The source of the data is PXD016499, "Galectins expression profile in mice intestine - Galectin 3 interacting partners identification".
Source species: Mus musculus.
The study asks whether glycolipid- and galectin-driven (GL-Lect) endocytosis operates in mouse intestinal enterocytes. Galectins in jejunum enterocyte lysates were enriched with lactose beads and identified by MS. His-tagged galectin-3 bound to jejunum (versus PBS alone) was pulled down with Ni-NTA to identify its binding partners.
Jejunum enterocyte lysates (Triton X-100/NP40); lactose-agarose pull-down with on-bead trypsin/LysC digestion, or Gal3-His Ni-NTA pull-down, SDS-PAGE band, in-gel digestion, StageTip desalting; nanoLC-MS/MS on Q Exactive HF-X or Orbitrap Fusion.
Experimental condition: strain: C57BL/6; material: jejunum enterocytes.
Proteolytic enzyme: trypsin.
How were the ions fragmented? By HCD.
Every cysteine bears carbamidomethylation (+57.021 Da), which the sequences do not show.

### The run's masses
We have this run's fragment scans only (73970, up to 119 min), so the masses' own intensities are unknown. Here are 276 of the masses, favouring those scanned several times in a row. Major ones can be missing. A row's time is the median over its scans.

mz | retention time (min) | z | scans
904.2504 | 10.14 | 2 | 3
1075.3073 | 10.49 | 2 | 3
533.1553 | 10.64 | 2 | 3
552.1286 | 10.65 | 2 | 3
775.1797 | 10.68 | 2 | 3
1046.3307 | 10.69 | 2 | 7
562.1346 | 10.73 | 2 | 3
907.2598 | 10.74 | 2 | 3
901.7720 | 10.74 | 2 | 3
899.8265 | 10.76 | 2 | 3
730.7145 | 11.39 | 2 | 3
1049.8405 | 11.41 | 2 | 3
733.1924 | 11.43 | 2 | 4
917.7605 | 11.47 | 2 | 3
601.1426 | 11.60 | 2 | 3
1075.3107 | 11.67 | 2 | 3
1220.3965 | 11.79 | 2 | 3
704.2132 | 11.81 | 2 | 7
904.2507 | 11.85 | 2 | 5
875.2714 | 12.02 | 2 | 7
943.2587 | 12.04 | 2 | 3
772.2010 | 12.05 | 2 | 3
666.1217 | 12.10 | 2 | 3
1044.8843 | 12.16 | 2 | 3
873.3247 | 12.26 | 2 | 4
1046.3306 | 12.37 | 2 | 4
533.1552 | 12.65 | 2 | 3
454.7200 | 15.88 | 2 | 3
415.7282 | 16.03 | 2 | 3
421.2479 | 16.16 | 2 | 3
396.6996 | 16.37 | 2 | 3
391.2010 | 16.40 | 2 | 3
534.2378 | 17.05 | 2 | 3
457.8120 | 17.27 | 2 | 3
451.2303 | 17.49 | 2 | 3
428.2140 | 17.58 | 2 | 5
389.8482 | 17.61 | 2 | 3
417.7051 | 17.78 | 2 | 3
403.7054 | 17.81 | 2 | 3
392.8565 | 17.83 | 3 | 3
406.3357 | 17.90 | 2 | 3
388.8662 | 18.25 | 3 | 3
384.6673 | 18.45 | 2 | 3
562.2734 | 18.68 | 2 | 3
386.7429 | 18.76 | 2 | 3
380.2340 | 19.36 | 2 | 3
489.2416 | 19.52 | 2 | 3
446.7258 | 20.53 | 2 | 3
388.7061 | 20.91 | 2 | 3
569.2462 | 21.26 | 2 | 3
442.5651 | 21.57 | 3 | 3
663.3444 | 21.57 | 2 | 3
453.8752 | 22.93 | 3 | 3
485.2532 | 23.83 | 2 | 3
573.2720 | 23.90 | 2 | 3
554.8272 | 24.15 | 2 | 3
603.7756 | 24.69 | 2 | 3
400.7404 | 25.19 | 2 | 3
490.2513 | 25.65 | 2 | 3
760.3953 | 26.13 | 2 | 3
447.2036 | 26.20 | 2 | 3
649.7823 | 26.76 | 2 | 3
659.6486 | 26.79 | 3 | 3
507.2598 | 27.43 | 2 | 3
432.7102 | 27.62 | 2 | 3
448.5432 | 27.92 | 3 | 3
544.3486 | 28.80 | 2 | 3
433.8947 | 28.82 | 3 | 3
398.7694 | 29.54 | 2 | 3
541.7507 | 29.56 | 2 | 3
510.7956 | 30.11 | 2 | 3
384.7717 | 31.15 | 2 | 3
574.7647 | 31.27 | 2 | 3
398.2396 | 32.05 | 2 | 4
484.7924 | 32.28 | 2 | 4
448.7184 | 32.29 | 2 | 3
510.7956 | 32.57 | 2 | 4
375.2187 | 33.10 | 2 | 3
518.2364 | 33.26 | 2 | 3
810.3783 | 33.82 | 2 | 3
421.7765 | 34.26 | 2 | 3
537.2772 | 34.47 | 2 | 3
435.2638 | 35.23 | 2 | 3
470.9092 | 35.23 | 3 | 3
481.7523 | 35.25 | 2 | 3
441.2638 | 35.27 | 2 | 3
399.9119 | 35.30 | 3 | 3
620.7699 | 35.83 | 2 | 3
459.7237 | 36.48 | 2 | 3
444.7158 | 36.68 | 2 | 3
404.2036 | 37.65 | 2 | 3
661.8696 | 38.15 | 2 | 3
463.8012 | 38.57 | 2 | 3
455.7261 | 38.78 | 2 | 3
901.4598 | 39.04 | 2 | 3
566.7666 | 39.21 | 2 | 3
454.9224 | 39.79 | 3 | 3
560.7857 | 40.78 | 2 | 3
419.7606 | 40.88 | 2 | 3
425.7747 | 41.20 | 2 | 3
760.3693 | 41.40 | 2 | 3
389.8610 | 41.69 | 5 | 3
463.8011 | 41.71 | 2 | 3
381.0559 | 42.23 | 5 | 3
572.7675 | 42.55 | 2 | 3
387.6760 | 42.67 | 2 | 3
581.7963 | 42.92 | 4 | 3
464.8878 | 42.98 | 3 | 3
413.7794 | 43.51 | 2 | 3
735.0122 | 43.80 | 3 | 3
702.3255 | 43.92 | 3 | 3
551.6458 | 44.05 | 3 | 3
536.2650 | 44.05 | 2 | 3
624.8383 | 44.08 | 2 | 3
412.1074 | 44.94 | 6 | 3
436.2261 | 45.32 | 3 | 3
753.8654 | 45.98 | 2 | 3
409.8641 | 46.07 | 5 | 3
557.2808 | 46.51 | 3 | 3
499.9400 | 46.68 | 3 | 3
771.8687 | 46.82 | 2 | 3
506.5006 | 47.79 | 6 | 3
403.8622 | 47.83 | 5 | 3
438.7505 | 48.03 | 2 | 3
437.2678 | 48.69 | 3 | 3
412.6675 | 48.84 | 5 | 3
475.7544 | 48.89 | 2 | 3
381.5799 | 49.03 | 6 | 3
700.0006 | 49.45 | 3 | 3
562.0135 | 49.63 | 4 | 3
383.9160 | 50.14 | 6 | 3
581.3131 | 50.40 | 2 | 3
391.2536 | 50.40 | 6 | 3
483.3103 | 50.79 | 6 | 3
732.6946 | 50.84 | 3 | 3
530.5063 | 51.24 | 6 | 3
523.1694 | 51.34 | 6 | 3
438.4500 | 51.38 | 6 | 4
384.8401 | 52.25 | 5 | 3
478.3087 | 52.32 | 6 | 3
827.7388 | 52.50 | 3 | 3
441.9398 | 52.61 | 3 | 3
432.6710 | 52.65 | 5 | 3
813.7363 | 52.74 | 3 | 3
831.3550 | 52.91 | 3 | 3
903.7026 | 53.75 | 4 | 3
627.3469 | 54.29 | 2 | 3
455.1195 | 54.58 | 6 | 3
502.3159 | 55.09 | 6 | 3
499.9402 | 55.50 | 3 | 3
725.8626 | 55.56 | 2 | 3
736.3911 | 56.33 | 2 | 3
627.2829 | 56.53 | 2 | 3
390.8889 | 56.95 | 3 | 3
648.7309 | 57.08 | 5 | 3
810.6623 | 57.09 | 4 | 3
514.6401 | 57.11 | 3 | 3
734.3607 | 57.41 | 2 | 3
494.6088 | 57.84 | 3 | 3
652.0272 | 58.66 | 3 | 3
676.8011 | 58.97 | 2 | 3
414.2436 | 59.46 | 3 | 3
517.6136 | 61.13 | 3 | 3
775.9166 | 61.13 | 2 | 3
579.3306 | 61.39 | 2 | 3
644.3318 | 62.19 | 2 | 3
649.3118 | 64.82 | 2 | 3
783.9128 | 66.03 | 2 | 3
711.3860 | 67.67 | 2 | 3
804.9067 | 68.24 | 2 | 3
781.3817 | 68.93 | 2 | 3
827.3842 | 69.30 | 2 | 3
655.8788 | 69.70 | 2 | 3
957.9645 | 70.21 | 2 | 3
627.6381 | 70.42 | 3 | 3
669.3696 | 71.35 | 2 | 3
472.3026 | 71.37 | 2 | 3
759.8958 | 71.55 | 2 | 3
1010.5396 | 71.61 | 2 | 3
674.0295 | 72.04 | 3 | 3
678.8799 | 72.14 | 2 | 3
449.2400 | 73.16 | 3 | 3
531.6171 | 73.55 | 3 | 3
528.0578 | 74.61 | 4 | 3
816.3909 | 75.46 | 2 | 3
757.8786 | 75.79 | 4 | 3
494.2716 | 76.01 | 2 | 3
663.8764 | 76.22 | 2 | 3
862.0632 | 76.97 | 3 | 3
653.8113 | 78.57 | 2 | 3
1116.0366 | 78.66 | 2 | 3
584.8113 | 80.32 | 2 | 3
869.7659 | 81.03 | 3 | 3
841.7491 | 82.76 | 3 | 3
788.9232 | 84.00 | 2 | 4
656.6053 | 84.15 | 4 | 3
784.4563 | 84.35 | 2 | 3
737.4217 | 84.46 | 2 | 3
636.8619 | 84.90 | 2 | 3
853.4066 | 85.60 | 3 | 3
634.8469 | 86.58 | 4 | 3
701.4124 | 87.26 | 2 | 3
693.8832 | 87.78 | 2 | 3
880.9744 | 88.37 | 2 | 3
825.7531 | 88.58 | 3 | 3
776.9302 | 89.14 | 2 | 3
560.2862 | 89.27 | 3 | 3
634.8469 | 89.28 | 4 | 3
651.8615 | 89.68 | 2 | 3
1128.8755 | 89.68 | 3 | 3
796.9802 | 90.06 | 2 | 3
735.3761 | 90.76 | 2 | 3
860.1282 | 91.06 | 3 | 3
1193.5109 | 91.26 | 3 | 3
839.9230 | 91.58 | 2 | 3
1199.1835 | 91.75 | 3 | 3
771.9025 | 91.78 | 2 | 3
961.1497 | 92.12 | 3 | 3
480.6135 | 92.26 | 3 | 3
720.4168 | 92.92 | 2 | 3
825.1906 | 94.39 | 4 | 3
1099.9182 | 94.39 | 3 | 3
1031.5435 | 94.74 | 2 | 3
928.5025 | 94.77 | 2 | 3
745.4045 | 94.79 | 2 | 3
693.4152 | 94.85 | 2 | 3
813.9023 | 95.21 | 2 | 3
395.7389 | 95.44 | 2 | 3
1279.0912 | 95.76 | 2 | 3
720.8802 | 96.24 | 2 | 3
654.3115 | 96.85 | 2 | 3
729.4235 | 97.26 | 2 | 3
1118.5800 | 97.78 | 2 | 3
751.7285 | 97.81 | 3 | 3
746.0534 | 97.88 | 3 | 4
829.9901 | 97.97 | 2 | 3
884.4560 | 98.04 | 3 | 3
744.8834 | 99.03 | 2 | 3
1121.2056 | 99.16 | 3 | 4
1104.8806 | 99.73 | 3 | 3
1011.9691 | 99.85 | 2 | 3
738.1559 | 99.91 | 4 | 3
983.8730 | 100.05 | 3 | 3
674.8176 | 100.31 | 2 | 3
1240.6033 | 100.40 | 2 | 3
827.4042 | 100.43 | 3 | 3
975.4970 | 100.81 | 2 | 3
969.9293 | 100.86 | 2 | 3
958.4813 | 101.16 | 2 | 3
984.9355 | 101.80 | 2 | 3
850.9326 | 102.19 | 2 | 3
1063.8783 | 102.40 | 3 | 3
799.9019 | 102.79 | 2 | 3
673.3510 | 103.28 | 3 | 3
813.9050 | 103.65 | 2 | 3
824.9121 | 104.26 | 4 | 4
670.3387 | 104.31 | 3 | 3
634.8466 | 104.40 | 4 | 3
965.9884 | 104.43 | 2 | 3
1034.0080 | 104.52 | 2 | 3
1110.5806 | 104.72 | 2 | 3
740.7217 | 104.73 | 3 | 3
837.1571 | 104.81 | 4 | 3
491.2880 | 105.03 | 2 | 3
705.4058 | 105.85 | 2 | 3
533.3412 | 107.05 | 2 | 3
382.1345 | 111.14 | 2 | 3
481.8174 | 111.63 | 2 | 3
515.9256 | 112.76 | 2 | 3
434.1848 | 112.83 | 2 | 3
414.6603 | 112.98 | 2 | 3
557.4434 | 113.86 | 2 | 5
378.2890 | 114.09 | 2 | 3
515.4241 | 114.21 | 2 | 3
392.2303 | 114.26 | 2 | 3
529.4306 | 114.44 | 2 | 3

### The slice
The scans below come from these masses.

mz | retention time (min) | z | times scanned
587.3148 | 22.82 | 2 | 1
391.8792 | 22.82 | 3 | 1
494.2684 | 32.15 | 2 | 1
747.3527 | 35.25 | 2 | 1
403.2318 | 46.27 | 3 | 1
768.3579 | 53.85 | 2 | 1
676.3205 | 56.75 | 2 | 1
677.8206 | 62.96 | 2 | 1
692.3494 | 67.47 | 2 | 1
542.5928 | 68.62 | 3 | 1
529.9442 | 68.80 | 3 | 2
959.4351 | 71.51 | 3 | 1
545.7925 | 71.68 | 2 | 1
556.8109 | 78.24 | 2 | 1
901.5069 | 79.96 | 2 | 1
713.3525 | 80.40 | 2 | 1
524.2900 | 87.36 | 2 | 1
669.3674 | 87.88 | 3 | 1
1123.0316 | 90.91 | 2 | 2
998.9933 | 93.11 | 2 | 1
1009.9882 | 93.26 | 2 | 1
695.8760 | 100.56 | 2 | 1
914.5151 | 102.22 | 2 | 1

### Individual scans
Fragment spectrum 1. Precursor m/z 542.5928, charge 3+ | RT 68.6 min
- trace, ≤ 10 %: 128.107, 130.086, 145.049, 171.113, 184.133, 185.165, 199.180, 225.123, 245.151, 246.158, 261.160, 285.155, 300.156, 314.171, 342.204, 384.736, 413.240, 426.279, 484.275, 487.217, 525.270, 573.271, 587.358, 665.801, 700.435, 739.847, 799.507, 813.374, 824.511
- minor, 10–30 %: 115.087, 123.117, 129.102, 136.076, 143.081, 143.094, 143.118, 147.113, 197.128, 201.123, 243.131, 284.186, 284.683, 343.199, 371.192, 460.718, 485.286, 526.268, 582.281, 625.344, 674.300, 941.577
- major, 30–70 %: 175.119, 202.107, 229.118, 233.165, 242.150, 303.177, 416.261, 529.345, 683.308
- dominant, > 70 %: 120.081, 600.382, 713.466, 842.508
Candidate sequences:
1) FISDKDASVVGFFR plus a calcium ion in place of two protons (+37.947 Da), site not determined | weak
Assignments: {"175.119": "y1 +R", "625.344": "y5", "582.281": "y10^2+", "683.308": "y12^2+ +SD", "739.847": "y13^2+ +I", "261.160": "b2 +FI", "573.271": "y10-18^2+", "674.300": "y12-18^2+", "233.165": "a2", "343.199": "int SVVG", "120.081": "imm. F"}

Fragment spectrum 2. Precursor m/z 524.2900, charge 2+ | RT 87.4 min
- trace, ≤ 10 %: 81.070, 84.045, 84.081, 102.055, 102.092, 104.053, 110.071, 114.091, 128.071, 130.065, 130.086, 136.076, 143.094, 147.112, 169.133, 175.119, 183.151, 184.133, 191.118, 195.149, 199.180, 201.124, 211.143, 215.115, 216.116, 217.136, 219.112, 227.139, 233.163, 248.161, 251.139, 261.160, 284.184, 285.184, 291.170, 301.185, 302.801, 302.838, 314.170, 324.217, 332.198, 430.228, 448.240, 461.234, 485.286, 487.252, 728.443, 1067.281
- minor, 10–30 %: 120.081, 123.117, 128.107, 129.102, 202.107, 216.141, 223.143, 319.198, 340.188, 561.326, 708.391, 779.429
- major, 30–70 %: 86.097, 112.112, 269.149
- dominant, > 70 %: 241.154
Candidate sequences:
1) [+26.0157]-ELAFLEATK | strong
Assignments: {"147.112": "y1 +K", "248.161": "y2 +T", "319.198": "y3 +A", "448.240": "y4 +E", "561.326": "y5 +L", "708.391": "y6 +F", "779.429": "y7 +A", "269.149": "b2 +[+26.0157]-EL", "340.188": "b3 +A", "487.252": "b4 +F", "129.102": "y1-18", "130.086": "y1-17", "301.185": "y3-18", "430.228": "y4-18", "251.139": "b2-18", "128.071": "a1", "241.154": "a2", "191.118": "int AF-28", "219.112": "int AF", "233.163": "int FL-28", "261.160": "int FL", "314.170": "int LEA", "332.198": "int LAF", "84.045": "imm. E-18", "84.081": "imm. K-17", "86.097": "imm. L/I", "102.055": "imm. E", "120.081": "imm. F"}

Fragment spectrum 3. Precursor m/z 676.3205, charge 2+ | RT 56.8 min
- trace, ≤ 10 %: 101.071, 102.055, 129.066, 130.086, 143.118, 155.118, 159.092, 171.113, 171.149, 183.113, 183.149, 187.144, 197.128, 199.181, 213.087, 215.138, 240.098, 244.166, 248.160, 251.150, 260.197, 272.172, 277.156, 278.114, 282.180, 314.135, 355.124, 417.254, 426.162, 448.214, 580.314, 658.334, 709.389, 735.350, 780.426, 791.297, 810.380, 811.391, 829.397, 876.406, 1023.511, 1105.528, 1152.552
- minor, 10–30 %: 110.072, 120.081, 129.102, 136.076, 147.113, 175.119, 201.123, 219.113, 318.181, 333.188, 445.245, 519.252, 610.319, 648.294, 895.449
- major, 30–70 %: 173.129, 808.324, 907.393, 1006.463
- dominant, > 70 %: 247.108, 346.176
Candidate sequences:
1) [+26.0157]-YGVVVCEADTGR | strong
Assignments: {"175.119": "y1 +R", "333.188": "y3 +TG", "448.214": "y4 +D", "519.252": "y5 +A", "648.294": "y6 +E", "808.324": "y7 +C", "907.393": "y8 +V", "1006.463": "y9 +V", "1105.528": "y10 +V", "247.108": "b2 +[+26.0157]-YG", "346.176": "b3 +V", "445.245": "b4 +V", "791.297": "y7-17", "219.113": "a2", "318.181": "a3", "102.055": "imm. E", "136.076": "imm. Y"}

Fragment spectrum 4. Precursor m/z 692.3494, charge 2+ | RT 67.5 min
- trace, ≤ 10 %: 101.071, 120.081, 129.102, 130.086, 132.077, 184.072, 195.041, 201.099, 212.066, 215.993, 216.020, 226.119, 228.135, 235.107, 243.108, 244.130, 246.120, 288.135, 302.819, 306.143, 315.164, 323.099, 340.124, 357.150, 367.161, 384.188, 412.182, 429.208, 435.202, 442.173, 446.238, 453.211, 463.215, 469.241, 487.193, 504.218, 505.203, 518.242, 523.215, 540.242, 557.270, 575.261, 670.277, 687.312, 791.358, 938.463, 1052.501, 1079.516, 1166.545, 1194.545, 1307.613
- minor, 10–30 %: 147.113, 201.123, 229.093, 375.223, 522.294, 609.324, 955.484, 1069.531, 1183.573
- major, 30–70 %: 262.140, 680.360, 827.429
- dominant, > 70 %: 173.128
Candidate sequences:
1) SLNNQFASFIDK | very strong
Assignments: {"147.113": "y1 +K", "262.140": "y2 +D", "375.223": "y3 +I", "522.294": "y4 +F", "609.324": "y5 +S", "680.360": "y6 +A", "827.429": "y7 +F", "955.484": "y8 +Q", "1069.531": "y9 +N", "1183.573": "y10 +N", "201.123": "b2 +SL", "315.164": "b3 +N", "429.208": "b4 +N", "557.270": "b5 +Q", "129.102": "y1-18", "130.086": "y1-17", "244.130": "y2-18", "938.463": "y8-17", "469.241": "y8-18^2+", "1052.501": "y9-17", "1166.545": "y10-17", "412.182": "b4-17", "540.242": "b5-17", "687.312": "b6-17", "173.128": "a2", "201.099": "int NN-28", "228.135": "int LN", "229.093": "int NN", "235.107": "int SF", "243.108": "int NQ", "288.135": "int FAS-18", "306.143": "int FAS", "357.150": "int NNQ", "453.211": "int FASF", "463.215": "int SFID", "504.218": "int NNQF", "101.071": "imm. Q", "120.081": "imm. F"}

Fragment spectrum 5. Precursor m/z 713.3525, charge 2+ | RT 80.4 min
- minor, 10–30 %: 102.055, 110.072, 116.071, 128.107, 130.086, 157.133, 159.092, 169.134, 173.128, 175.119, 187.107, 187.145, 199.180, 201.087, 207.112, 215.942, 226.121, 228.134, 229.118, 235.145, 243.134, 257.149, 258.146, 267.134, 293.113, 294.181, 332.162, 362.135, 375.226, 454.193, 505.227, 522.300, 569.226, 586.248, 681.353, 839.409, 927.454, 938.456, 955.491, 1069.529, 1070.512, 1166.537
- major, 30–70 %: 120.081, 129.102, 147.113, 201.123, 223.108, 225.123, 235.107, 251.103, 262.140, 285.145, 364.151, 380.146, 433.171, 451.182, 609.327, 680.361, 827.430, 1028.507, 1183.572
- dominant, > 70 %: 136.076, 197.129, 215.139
Compared with scan 4, this peptide measures about 42.01 Da heavier. Shared peaks include scan 4's y3, y4, y5, y6, y7, y8, y9 and y10. Moved by the same mass: scan 4's b2 to 243.134.
Candidate sequences:
1) [+42.0106]-SLNNQFASFIDK | moderate
Assignments: {"147.113": "y1 +K", "262.140": "y2 +D", "375.226": "y3 +I", "522.300": "y4 +F", "609.327": "y5 +S", "680.361": "y6 +A", "827.430": "y7 +F", "955.491": "y8 +Q", "1069.529": "y9 +N", "1183.572": "y10 +N", "243.134": "b2 +[+42.0106]-SL", "129.102": "y1-18", "130.086": "y1-17", "938.456": "y8-17", "1166.537": "y10-17", "225.123": "b2-18", "454.193": "b4-17", "102.055": "a1", "215.139": "a2", "120.081": "imm. F"}

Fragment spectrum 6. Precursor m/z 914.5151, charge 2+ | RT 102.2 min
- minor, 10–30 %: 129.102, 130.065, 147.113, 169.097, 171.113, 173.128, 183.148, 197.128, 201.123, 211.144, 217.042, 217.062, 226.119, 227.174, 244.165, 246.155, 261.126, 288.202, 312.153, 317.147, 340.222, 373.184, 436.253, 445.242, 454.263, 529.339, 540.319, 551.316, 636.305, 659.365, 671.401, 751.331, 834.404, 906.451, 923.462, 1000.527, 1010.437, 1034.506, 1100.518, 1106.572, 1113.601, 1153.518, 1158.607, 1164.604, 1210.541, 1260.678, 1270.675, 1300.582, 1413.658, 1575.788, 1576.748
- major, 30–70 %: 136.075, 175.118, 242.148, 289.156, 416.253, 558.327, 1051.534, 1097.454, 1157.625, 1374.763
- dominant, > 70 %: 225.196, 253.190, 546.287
Candidate sequences:
1) [+26.0157]-LLSNPLLQTYLPNSTK | strong
Assignments: {"147.113": "y1 +K", "546.287": "y5", "659.365": "y6 +L", "1051.534": "y9 +QTY", "1164.604": "y10 +L", "1374.763": "y12 +PL", "253.190": "b2 +[+26.0157]-LL", "340.222": "b3 +S", "454.263": "b4 +N", "551.316": "b5 +P", "129.102": "y1-18", "906.451": "y8-17", "1034.506": "y9-17", "1260.678": "y11-17", "436.253": "b4-18", "225.196": "a2", "136.075": "imm. Y"}

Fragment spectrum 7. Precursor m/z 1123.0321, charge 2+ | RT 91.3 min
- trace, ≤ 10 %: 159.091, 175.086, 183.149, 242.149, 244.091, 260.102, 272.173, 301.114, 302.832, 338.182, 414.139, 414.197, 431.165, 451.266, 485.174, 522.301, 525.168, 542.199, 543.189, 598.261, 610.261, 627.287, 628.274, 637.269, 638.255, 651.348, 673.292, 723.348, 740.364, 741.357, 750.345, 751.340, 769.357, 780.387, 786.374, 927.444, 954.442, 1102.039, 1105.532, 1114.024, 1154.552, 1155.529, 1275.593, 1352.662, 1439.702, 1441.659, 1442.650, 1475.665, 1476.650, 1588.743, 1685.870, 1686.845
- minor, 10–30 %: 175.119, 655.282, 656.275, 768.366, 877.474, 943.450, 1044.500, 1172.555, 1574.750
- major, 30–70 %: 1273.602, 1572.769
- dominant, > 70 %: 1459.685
Candidate sequences:
1) GW[+15.9949]GDQLIWTQTYEEALYR | moderate
Assignments: {"175.119": "y1 +R", "338.182": "y2 +Y", "451.266": "y3 +L", "522.301": "y4 +A", "651.348": "y5 +E", "780.387": "y6 +E", "943.450": "y7 +Y", "1044.500": "y8 +T", "1172.555": "y9 +Q", "1273.602": "y10 +T", "1459.685": "y11 +W", "1572.769": "y12 +I", "260.102": "b2 +GW[+15.9949]", "673.292": "b6", "786.374": "b7 +I", "1154.552": "y9-18", "1155.529": "y9-17", "1441.659": "y11-18", "1442.650": "y11-17", "414.139": "b4-18", "542.199": "b5-18", "655.282": "b6-18", "768.366": "b7-18", "769.357": "b7-17", "954.442": "b8-18", "1114.024": "prec-18^2+", "242.149": "int QL", "244.091": "int DQ", "301.114": "int GDQ", "414.197": "int GDQL", "159.091": "imm. W"}

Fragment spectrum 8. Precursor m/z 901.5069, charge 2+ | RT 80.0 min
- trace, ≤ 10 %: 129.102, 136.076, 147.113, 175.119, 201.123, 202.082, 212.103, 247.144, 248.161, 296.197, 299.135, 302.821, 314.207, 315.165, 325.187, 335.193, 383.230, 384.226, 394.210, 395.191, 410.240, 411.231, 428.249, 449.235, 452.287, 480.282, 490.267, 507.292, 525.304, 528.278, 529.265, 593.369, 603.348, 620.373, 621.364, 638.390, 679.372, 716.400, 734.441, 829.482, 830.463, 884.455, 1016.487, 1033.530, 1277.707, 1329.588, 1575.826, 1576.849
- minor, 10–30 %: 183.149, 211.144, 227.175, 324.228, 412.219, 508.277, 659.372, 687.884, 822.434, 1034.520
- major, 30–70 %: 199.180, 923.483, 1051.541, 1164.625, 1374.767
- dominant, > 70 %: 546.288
Relative to scan 6, the neutral mass is about 26.02 Da lighter. The peaks in common include that scan's y1, y5, y6, y9, y10 and y12. Moved by the same mass: that scan's b2 to 227.175, b3 to 314.207, b4 to 428.249, b5 to 525.304.
Candidate sequences:
1) LLSNPLLQTYLPNSTK | very strong
Assignments: {"147.113": "y1 +K", "248.161": "y2 +T", "335.193": "y3 +S", "449.235": "y4 +N", "546.288": "y5 +P", "659.372": "y6 +L", "822.434": "y7 +Y", "923.483": "y8 +T", "1051.541": "y9 +Q", "1164.625": "y10 +L", "1277.707": "y11 +L", "1374.767": "y12 +P", "687.884": "y12^2+", "1575.826": "y14 +SN", "227.175": "b2 +LL", "314.207": "b3 +S", "428.249": "b4 +N", "525.304": "b5 +P", "638.390": "b6 +L", "129.102": "y1-18", "528.278": "y5-18", "529.265": "y5-17", "1033.530": "y9-18", "1034.520": "y9-17", "679.372": "y12-17^2+", "296.197": "b3-18", "410.240": "b4-18", "507.292": "b5-18", "508.277": "b5-17", "620.373": "b6-18", "621.364": "b6-17", "734.441": "b7-17", "199.180": "a2", "183.149": "int PL-28", "201.123": "int LS", "202.082": "int SN", "211.144": "int PL", "212.103": "int NP", "299.135": "int SNP", "315.165": "int LSN", "324.228": "int PLL", "325.187": "int NPL", "412.219": "int LSNP", "452.287": "int PLLQ", "716.400": "int PLLQTY", "136.076": "imm. Y"}

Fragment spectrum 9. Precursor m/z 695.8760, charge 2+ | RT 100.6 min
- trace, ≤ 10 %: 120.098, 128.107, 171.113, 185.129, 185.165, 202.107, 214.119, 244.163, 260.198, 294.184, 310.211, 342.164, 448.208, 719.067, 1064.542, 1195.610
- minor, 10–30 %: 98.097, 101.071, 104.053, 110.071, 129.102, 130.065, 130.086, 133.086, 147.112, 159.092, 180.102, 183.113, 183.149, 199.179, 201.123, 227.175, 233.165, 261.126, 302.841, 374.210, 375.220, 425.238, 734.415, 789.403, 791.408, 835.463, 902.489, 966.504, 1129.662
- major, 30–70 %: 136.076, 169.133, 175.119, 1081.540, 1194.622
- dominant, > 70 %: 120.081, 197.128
Candidate sequences:
1) [+26.0157]-VALDMTTLTIMR | moderate
Assignments: {"175.119": "y1 +R", "734.415": "y6", "835.463": "y7 +T", "966.504": "y8 +M", "1081.540": "y9 +D", "1194.622": "y10 +L", "197.128": "b2 +[+26.0157]-VA", "310.211": "b3 +L", "425.238": "b4 +D", "98.097": "a1", "169.133": "a2", "104.053": "imm. M"}

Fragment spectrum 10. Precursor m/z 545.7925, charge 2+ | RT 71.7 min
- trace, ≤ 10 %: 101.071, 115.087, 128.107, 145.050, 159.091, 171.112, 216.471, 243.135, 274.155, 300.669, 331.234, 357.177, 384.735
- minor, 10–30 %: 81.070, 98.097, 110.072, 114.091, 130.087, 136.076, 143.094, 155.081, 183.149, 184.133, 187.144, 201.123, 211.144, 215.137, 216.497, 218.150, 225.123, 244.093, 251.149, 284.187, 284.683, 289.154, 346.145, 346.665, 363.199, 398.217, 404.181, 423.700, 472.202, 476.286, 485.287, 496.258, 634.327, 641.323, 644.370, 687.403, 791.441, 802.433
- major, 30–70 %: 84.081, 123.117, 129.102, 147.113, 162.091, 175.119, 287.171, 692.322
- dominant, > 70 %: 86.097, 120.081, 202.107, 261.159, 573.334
Candidate sequences:
1) [+26.0157]-VYDLNEIAK | moderate
Assignments: {"147.113": "y1 +K", "218.150": "y2 +A", "331.234": "y3 +I", "687.403": "y6 +LNE", "802.433": "y7 +D", "289.154": "b2 +[+26.0157]-VY", "404.181": "b3 +D", "129.102": "y1-18", "130.087": "y1-17", "201.123": "y2-17", "98.097": "a1", "261.159": "a2", "357.177": "int LNE", "472.202": "int DLNE", "84.081": "imm. K-17", "86.097": "imm. L/I", "136.076": "imm. Y"}

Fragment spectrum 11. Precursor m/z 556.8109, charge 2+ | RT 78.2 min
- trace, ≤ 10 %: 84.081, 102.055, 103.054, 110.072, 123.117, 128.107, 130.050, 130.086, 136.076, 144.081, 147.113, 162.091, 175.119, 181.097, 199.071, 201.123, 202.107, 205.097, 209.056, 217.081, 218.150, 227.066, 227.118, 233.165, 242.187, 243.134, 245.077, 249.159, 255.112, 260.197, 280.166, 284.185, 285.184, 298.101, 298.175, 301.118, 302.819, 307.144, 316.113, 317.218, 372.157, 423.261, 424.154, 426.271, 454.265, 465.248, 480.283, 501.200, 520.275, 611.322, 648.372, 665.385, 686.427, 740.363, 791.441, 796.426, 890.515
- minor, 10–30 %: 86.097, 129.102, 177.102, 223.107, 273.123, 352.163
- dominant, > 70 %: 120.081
Candidate sequences:
1) GFFIKPTVFG | very strong
Assignments: {"223.107": "y2 +FG", "520.275": "y5 +PTV", "648.372": "y6 +K", "205.097": "b2 +GF", "352.163": "b3 +F", "465.248": "b4 +I", "791.441": "b7 +KPT", "890.515": "b8 +V", "177.102": "a2", "201.123": "int TV", "242.187": "int IK", "280.166": "int PTV-18", "298.175": "int PTV", "426.271": "int KPTV", "84.081": "imm. K-17", "86.097": "imm. L/I", "120.081": "imm. F"}

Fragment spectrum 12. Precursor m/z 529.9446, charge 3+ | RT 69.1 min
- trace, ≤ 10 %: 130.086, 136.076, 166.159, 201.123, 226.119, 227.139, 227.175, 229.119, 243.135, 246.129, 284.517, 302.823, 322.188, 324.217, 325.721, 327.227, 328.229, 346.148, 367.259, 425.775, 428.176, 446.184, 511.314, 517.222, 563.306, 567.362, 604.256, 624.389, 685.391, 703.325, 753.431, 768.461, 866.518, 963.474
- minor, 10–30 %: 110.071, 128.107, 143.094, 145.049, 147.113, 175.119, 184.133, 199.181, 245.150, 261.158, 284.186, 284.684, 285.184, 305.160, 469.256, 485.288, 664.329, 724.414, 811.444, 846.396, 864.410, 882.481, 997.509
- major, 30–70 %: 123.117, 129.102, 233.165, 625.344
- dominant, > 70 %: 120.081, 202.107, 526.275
Candidate sequences:
1) FISDKDASVVGFFR | very strong
Assignments: {"175.119": "y1 +R", "322.188": "y2 +F", "469.256": "y3 +F", "526.275": "y4 +G", "625.344": "y5 +V", "724.414": "y6 +V", "811.444": "y7 +S", "882.481": "y8 +A", "997.509": "y9 +D", "563.306": "y10^2+ +K", "664.329": "y12^2+ +SD", "261.158": "b2 +FI", "864.410": "b8", "963.474": "b9 +V", "305.160": "y2-17", "846.396": "b8-18", "233.165": "a2", "201.123": "int IS", "446.184": "int SDKD", "120.081": "imm. F"}

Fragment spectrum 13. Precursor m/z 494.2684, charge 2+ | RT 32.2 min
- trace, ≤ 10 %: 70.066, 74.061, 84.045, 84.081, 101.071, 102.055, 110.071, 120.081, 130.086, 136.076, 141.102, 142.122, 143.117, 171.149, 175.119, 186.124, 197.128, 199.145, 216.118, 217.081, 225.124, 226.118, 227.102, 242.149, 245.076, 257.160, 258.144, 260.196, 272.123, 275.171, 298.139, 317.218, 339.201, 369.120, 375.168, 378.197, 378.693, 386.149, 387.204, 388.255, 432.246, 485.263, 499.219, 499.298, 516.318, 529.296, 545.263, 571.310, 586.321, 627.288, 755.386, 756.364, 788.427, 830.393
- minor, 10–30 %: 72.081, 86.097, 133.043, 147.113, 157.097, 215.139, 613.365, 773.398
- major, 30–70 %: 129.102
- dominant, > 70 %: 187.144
Candidate sequences:
1) TICPQLQK | very strong
Assignments: {"147.113": "y1 +K", "275.171": "y2 +Q", "388.255": "y3 +L", "516.318": "y4 +Q", "613.365": "y5 +P", "773.398": "y6 +C", "387.204": "y6^2+", "215.139": "b2 +TI", "375.168": "b3 +C", "129.102": "y1-18", "130.086": "y1-17", "257.160": "y2-18", "258.144": "y2-17", "756.364": "y6-17", "378.693": "y6-17^2+", "197.128": "b2-18", "74.061": "a1", "187.144": "a2", "485.263": "prec-18^2+", "226.118": "int PQ", "242.149": "int QL", "339.201": "int PQL", "386.149": "int CPQ", "70.066": "imm. P", "84.045": "imm. Q-17", "84.081": "imm. K-17", "86.097": "imm. L/I", "101.071": "imm. Q", "133.043": "imm. C(cam)"}

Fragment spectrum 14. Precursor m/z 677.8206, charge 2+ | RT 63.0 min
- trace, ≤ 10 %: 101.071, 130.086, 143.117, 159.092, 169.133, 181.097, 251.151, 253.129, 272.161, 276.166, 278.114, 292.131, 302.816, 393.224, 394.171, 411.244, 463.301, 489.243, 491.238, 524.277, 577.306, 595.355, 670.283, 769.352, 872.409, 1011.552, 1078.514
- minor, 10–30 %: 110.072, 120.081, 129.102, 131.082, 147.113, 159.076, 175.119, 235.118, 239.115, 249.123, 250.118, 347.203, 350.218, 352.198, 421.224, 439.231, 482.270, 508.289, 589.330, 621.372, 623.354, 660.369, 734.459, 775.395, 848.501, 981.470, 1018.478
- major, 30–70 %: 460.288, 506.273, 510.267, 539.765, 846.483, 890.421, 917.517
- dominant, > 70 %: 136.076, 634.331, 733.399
Candidate sequences:
1) EFPPCSIDVYK | strong
Assignments: {"147.113": "y1 +K", "981.470": "y8", "491.238": "y8^2+", "1078.514": "y9 +P", "539.765": "y9^2+", "129.102": "y1-18", "130.086": "y1-17", "249.123": "a2", "120.081": "imm. F", "136.076": "imm. Y"}
Looks chimeric with: SAIVHLINYQDDAELATR [z=3] - b2 159.076, y1 175.119, b3 272.161, y2 276.166, y3 347.203, y4 460.288, b5 508.289, y5 589.330, b6 621.372, y6 660.369, b7 734.459, y7 775.395, b8 848.501, y8 890.421, y9 1018.478

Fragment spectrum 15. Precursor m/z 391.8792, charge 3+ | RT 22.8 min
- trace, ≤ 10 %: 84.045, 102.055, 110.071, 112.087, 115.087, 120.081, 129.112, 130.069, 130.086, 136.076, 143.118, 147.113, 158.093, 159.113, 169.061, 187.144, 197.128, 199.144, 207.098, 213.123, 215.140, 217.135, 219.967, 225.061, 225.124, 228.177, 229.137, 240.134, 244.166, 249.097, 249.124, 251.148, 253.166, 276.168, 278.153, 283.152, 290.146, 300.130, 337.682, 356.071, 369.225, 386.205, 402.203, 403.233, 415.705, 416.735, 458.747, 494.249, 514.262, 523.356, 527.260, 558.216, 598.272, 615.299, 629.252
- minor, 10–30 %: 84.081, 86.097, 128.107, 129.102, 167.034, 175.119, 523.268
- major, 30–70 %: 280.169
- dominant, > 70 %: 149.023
Candidate sequences:
1) KELEDLRDR | very strong
Assignments: {"175.119": "y1 +R", "290.146": "y2 +D", "280.169": "y4^2+ +LR", "337.682": "y5^2+ +D", "402.203": "y6^2+ +E", "458.747": "y7^2+ +L", "523.268": "y8^2+ +E", "615.299": "b5", "158.093": "y1-17", "514.262": "y8-18^2+", "240.134": "b2-18", "598.272": "b5-17", "386.205": "prec-17^3+", "84.045": "imm. E-18", "84.081": "imm. K-17", "86.097": "imm. L/I", "102.055": "imm. E", "112.087": "imm. R-17", "129.112": "imm. R"}

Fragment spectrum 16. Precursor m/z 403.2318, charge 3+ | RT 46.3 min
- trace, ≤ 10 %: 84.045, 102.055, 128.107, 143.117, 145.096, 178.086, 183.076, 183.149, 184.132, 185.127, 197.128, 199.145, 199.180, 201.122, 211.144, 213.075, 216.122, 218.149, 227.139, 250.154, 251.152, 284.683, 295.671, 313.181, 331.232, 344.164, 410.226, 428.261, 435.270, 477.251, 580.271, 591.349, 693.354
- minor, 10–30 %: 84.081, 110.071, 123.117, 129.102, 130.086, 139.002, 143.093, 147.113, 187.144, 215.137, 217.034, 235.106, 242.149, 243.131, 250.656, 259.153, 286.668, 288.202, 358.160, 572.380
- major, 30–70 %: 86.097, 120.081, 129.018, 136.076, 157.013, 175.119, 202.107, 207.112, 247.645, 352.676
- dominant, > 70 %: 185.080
Candidate sequences:
1) GSPLVTHDLLR | weak
Assignments: {"175.119": "y1 +R", "288.202": "y2 +L", "86.097": "imm. L/I", "110.071": "imm. H"}

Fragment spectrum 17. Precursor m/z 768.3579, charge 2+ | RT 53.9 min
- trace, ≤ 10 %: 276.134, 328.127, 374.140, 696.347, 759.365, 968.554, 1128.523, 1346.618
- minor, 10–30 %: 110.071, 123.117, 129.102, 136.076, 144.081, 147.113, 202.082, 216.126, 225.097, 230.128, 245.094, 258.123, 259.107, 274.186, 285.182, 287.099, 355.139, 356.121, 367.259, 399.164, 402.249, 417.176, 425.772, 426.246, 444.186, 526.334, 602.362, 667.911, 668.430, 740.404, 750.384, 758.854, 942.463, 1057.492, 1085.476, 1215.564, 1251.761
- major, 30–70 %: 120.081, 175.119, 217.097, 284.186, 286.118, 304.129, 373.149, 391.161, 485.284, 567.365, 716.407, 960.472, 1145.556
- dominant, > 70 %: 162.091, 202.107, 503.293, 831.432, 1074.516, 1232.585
Candidate sequences:
1) [+42.0106]-FNSANEDNVTQVR | strong
Assignments: {"175.119": "y1 +R", "274.186": "y2 +V", "402.249": "y3 +Q", "503.293": "y4 +T", "602.362": "y5 +V", "716.407": "y6 +N", "831.432": "y7 +D", "960.472": "y8 +E", "1074.516": "y9 +N", "1145.556": "y10 +A", "1232.585": "y11 +S", "1346.618": "y12 +N", "304.129": "b2 +[+42.0106]-FN", "391.161": "b3 +S", "485.284": "y4-18", "942.463": "y8-18", "1057.492": "y9-17", "1128.523": "y10-17", "1215.564": "y11-17", "286.118": "b2-18", "287.099": "b2-17", "373.149": "b3-18", "444.186": "b4-18", "162.091": "a1", "276.134": "a2", "202.082": "int NS", "120.081": "imm. F"}

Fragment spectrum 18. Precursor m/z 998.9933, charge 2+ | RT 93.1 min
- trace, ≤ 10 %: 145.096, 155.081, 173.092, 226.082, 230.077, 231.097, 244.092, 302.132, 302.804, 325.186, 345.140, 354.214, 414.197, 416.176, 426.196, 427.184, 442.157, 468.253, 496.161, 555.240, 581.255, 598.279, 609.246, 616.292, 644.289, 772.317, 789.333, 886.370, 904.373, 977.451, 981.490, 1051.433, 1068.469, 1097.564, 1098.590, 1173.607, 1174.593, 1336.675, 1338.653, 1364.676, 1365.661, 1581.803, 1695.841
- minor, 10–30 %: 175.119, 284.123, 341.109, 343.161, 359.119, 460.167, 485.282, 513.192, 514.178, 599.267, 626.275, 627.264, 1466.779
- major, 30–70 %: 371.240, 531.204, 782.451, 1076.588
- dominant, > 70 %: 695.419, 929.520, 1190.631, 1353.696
Candidate sequences:
1) ATENDIYNFFSPLNPVR | very strong
Assignments: {"175.119": "y1 +R", "371.240": "y3 +PV", "485.282": "y4 +N", "695.419": "y6 +PL", "782.451": "y7 +S", "929.520": "y8 +F", "1076.588": "y9 +F", "1190.631": "y10 +N", "1353.696": "y11 +Y", "1466.779": "y12 +I", "1581.803": "y13 +D", "1695.841": "y14 +N", "173.092": "b2 +AT", "302.132": "b3 +E", "416.176": "b4 +N", "531.204": "b5 +D", "644.289": "b6 +I", "1068.469": "b9 +YNF", "354.214": "y3-17", "468.253": "y4-17", "1173.607": "y10-17", "1336.675": "y11-17", "155.081": "b2-18", "284.123": "b3-18", "513.192": "b5-18", "514.178": "b5-17", "626.275": "b6-18", "627.264": "b6-17", "789.333": "b7-18", "904.373": "b8-17", "1051.433": "b9-17", "145.096": "a2", "616.292": "a6", "226.082": "int EN-18", "230.077": "int ND", "231.097": "int TE", "244.092": "int EN", "325.186": "int PLN", "341.109": "int END-18", "343.161": "int NDI", "345.140": "int TEN", "359.119": "int END", "460.167": "int TEND"}

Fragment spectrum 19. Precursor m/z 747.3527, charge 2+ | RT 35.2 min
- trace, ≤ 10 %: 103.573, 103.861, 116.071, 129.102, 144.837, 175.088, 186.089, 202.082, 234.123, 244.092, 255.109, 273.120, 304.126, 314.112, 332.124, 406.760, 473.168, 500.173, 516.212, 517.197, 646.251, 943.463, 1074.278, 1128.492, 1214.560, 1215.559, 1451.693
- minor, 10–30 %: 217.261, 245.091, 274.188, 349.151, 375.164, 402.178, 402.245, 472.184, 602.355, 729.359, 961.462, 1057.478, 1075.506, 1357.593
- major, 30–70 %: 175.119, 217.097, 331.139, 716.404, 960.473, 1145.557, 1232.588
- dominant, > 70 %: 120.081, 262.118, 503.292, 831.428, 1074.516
Against scan 17, the neutral mass is about 42.01 Da lighter. Shared peaks include that scan's y4, y5, y6, y7, y8, y9, y10 and y11. Moved by the same mass: scan 17's b2 to 262.118, b3 to 349.151.
Candidate sequences:
1) FNSANEDNVTQVR | very strong
Assignments: {"175.119": "y1 +R", "274.188": "y2 +V", "402.245": "y3 +Q", "503.292": "y4 +T", "602.355": "y5 +V", "716.404": "y6 +N", "831.428": "y7 +D", "960.473": "y8 +E", "1074.516": "y9 +N", "1145.557": "y10 +A", "1232.588": "y11 +S", "262.118": "b2 +FN", "349.151": "b3 +S", "1057.478": "y9-17", "1215.559": "y11-17", "245.091": "b2-17", "331.139": "b3-18", "332.124": "b3-17", "402.178": "b4-18", "517.197": "b5-17", "646.251": "b6-17", "234.123": "a2", "186.089": "int AN", "202.082": "int NS", "244.092": "int NE", "255.109": "int NSA-18", "273.120": "int NSA", "120.081": "imm. F"}

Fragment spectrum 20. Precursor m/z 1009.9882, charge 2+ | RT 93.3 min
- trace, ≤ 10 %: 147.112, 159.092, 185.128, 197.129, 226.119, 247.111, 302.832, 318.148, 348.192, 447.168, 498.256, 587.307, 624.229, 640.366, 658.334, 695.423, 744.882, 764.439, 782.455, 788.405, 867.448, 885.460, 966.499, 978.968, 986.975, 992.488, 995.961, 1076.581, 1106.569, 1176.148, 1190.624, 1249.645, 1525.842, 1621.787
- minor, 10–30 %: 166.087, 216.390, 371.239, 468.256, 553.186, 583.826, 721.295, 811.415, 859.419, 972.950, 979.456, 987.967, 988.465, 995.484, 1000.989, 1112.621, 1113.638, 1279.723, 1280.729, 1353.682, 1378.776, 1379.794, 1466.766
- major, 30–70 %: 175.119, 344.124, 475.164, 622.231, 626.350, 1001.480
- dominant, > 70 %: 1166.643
Compared with scan 18, this peptide measures about 21.99 Da heavier. Shared peaks include that scan's y1, y3, y6, y7, y9, y10, y11 and y12. Moved by the same mass: that scan's b5 to 553.186.
Candidate sequences:
1) ATENDIYNFFSPLNPVR with a sodium ion in place of a proton (+21.982 Da); the site is not settled | strong
Assignments: {"175.119": "y1 +R", "371.239": "y3 +PV", "695.423": "y6 +PLN", "782.455": "y7 +S", "1076.581": "y9 +FF", "1190.624": "y10 +N", "1353.682": "y11 +Y", "1466.766": "y12 +I", "553.186": "b5", "468.256": "y4-17", "764.439": "y7-18", "587.307": "y10-17^2+", "1000.989": "prec-18^2+", "1001.480": "prec-17^2+"}

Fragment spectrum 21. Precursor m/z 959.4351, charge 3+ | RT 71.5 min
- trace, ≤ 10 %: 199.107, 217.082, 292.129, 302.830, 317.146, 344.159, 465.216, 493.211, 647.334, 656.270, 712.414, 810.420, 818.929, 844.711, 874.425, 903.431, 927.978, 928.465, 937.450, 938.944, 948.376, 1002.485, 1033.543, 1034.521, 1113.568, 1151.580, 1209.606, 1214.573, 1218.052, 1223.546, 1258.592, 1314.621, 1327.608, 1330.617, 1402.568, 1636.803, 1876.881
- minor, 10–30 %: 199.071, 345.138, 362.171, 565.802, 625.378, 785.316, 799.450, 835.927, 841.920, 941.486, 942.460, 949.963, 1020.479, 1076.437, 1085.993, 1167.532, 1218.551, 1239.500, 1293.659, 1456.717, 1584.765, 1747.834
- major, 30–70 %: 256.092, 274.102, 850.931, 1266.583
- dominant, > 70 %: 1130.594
Candidate sequences:
1) DTGAPTYMYEYQYYPSFSSPQRPK | very strong
Assignments: {"625.378": "y5", "712.414": "y6 +S", "799.450": "y7 +S", "1033.543": "y9 +SF", "1130.594": "y10 +P", "565.802": "y10^2+", "1293.659": "y11 +Y", "647.334": "y11^2+", "1456.717": "y12 +Y", "1584.765": "y13 +Q", "1747.834": "y14 +Y", "874.425": "y14^2+", "1876.881": "y15 +E", "938.944": "y15^2+", "1020.479": "y16^2+ +Y", "1085.993": "y17^2+ +M", "1167.532": "y18^2+ +Y", "1218.052": "y19^2+ +T", "1266.583": "y20^2+ +P", "1330.617": "y22^2+ +GA", "217.082": "b2 +DT", "274.102": "b3 +G", "345.138": "b4 +A", "1113.568": "y10-17", "199.071": "b2-18", "256.092": "b3-18", "1402.568": "b12-18", "317.146": "a4", "199.107": "int PT", "292.129": "int YQ", "344.159": "int PTY-18", "362.171": "int PTY", "493.211": "int PTYM", "785.316": "int PTYMYE", "1218.551": "y19^2+ iso1"}

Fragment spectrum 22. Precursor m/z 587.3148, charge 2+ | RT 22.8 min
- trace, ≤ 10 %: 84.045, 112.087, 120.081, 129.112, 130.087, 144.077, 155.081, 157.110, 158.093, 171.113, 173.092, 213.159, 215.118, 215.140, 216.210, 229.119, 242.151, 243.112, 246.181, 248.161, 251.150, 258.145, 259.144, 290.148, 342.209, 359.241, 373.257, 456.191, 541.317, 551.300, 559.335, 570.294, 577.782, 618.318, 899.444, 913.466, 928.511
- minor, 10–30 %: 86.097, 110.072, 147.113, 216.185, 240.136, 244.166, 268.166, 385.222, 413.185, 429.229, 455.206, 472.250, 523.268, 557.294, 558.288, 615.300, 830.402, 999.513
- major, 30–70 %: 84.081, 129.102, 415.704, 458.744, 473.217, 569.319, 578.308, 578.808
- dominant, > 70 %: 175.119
Same neutral mass as scan 15, in a different charge state and at about the same time. Recurring here: that scan's b5, y1, y2, y7^2+ and y8^2+.
Candidate sequences:
1) KELEDLRDR | strong
Assignments: {"175.119": "y1 +R", "290.148": "y2 +D", "559.335": "y4 +LR", "458.744": "y7^2+ +LED", "523.268": "y8^2+ +E", "258.145": "b2 +KE", "615.300": "b5 +LED", "999.513": "b8 +LRD", "157.110": "y1-18", "158.093": "y1-17", "541.317": "y4-18", "240.136": "b2-18", "578.308": "prec-18^2+", "578.808": "prec-17^2+", "385.222": "int DLR", "84.045": "imm. E-18", "84.081": "imm. K-17", "86.097": "imm. L/I", "112.087": "imm. R-17", "129.112": "imm. R"}

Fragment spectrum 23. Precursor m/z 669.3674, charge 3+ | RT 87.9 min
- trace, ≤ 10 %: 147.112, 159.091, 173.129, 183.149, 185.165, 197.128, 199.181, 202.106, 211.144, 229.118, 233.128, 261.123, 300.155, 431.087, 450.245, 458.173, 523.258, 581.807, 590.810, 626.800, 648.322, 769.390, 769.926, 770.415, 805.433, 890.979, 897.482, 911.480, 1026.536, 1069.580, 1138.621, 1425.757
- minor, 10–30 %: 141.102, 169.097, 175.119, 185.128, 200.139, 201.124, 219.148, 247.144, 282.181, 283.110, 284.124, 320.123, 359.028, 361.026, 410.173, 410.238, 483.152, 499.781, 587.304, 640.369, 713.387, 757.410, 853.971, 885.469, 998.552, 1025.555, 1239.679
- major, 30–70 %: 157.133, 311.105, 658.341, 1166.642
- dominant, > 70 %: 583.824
Candidate sequences:
1) ALDPALWTIQKVFYQGR | very strong
Assignments: {"175.119": "y1 +R", "523.258": "y4 +YQG", "769.390": "y6 +VF", "897.482": "y7 +K", "1025.555": "y8 +Q", "1138.621": "y9 +I", "1239.679": "y10 +T", "1425.757": "y11 +W", "713.387": "y11^2+", "769.926": "y12^2+ +L", "805.433": "y13^2+ +A", "853.971": "y14^2+ +P", "911.480": "y15^2+ +D", "185.128": "b2 +AL", "300.155": "b3 +D", "157.133": "a2", "282.181": "int PAL", "284.124": "int DPA", "159.091": "imm. W"}

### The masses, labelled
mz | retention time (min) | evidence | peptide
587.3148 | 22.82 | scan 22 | KELEDLRDR
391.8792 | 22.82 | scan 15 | KELEDLRDR
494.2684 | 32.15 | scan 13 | TICPQLQK
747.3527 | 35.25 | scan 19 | FNSANEDNVTQVR
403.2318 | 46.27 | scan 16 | GSPLVTHDLLR (uncertain)
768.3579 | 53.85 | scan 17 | [+42.0106]-FNSANEDNVTQVR
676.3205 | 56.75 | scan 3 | [+26.0157]-YGVVVCEADTGR
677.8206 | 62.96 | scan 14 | EFPPCSIDVYK
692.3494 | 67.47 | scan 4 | SLNNQFASFIDK
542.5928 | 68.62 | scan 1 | FISDKDASVVGFFR with a calcium ion in place of two protons (+37.947 Da); the site is not settled (only a guess)
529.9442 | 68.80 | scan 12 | FISDKDASVVGFFR
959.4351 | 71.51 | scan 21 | DTGAPTYMYEYQYYPSFSSPQRPK
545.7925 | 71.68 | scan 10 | [+26.0157]-VYDLNEIAK (uncertain)
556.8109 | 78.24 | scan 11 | GFFIKPTVFG
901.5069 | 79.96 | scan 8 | LLSNPLLQTYLPNSTK
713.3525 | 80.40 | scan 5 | [+42.0106]-SLNNQFASFIDK (uncertain)
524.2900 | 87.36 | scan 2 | [+26.0157]-ELAFLEATK
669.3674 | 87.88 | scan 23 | ALDPALWTIQKVFYQGR
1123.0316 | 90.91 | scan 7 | GW[+15.9949]GDQLIWTQTYEEALYR (uncertain)
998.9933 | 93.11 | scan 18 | ATENDIYNFFSPLNPVR
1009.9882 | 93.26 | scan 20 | ATENDIYNFFSPLNPVR, carrying a sodium ion in place of a proton (+21.982 Da) at an undetermined site
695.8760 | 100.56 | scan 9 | [+26.0157]-VALDMTTLTIMR (uncertain)
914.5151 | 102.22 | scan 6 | [+26.0157]-LLSNPLLQTYLPNSTK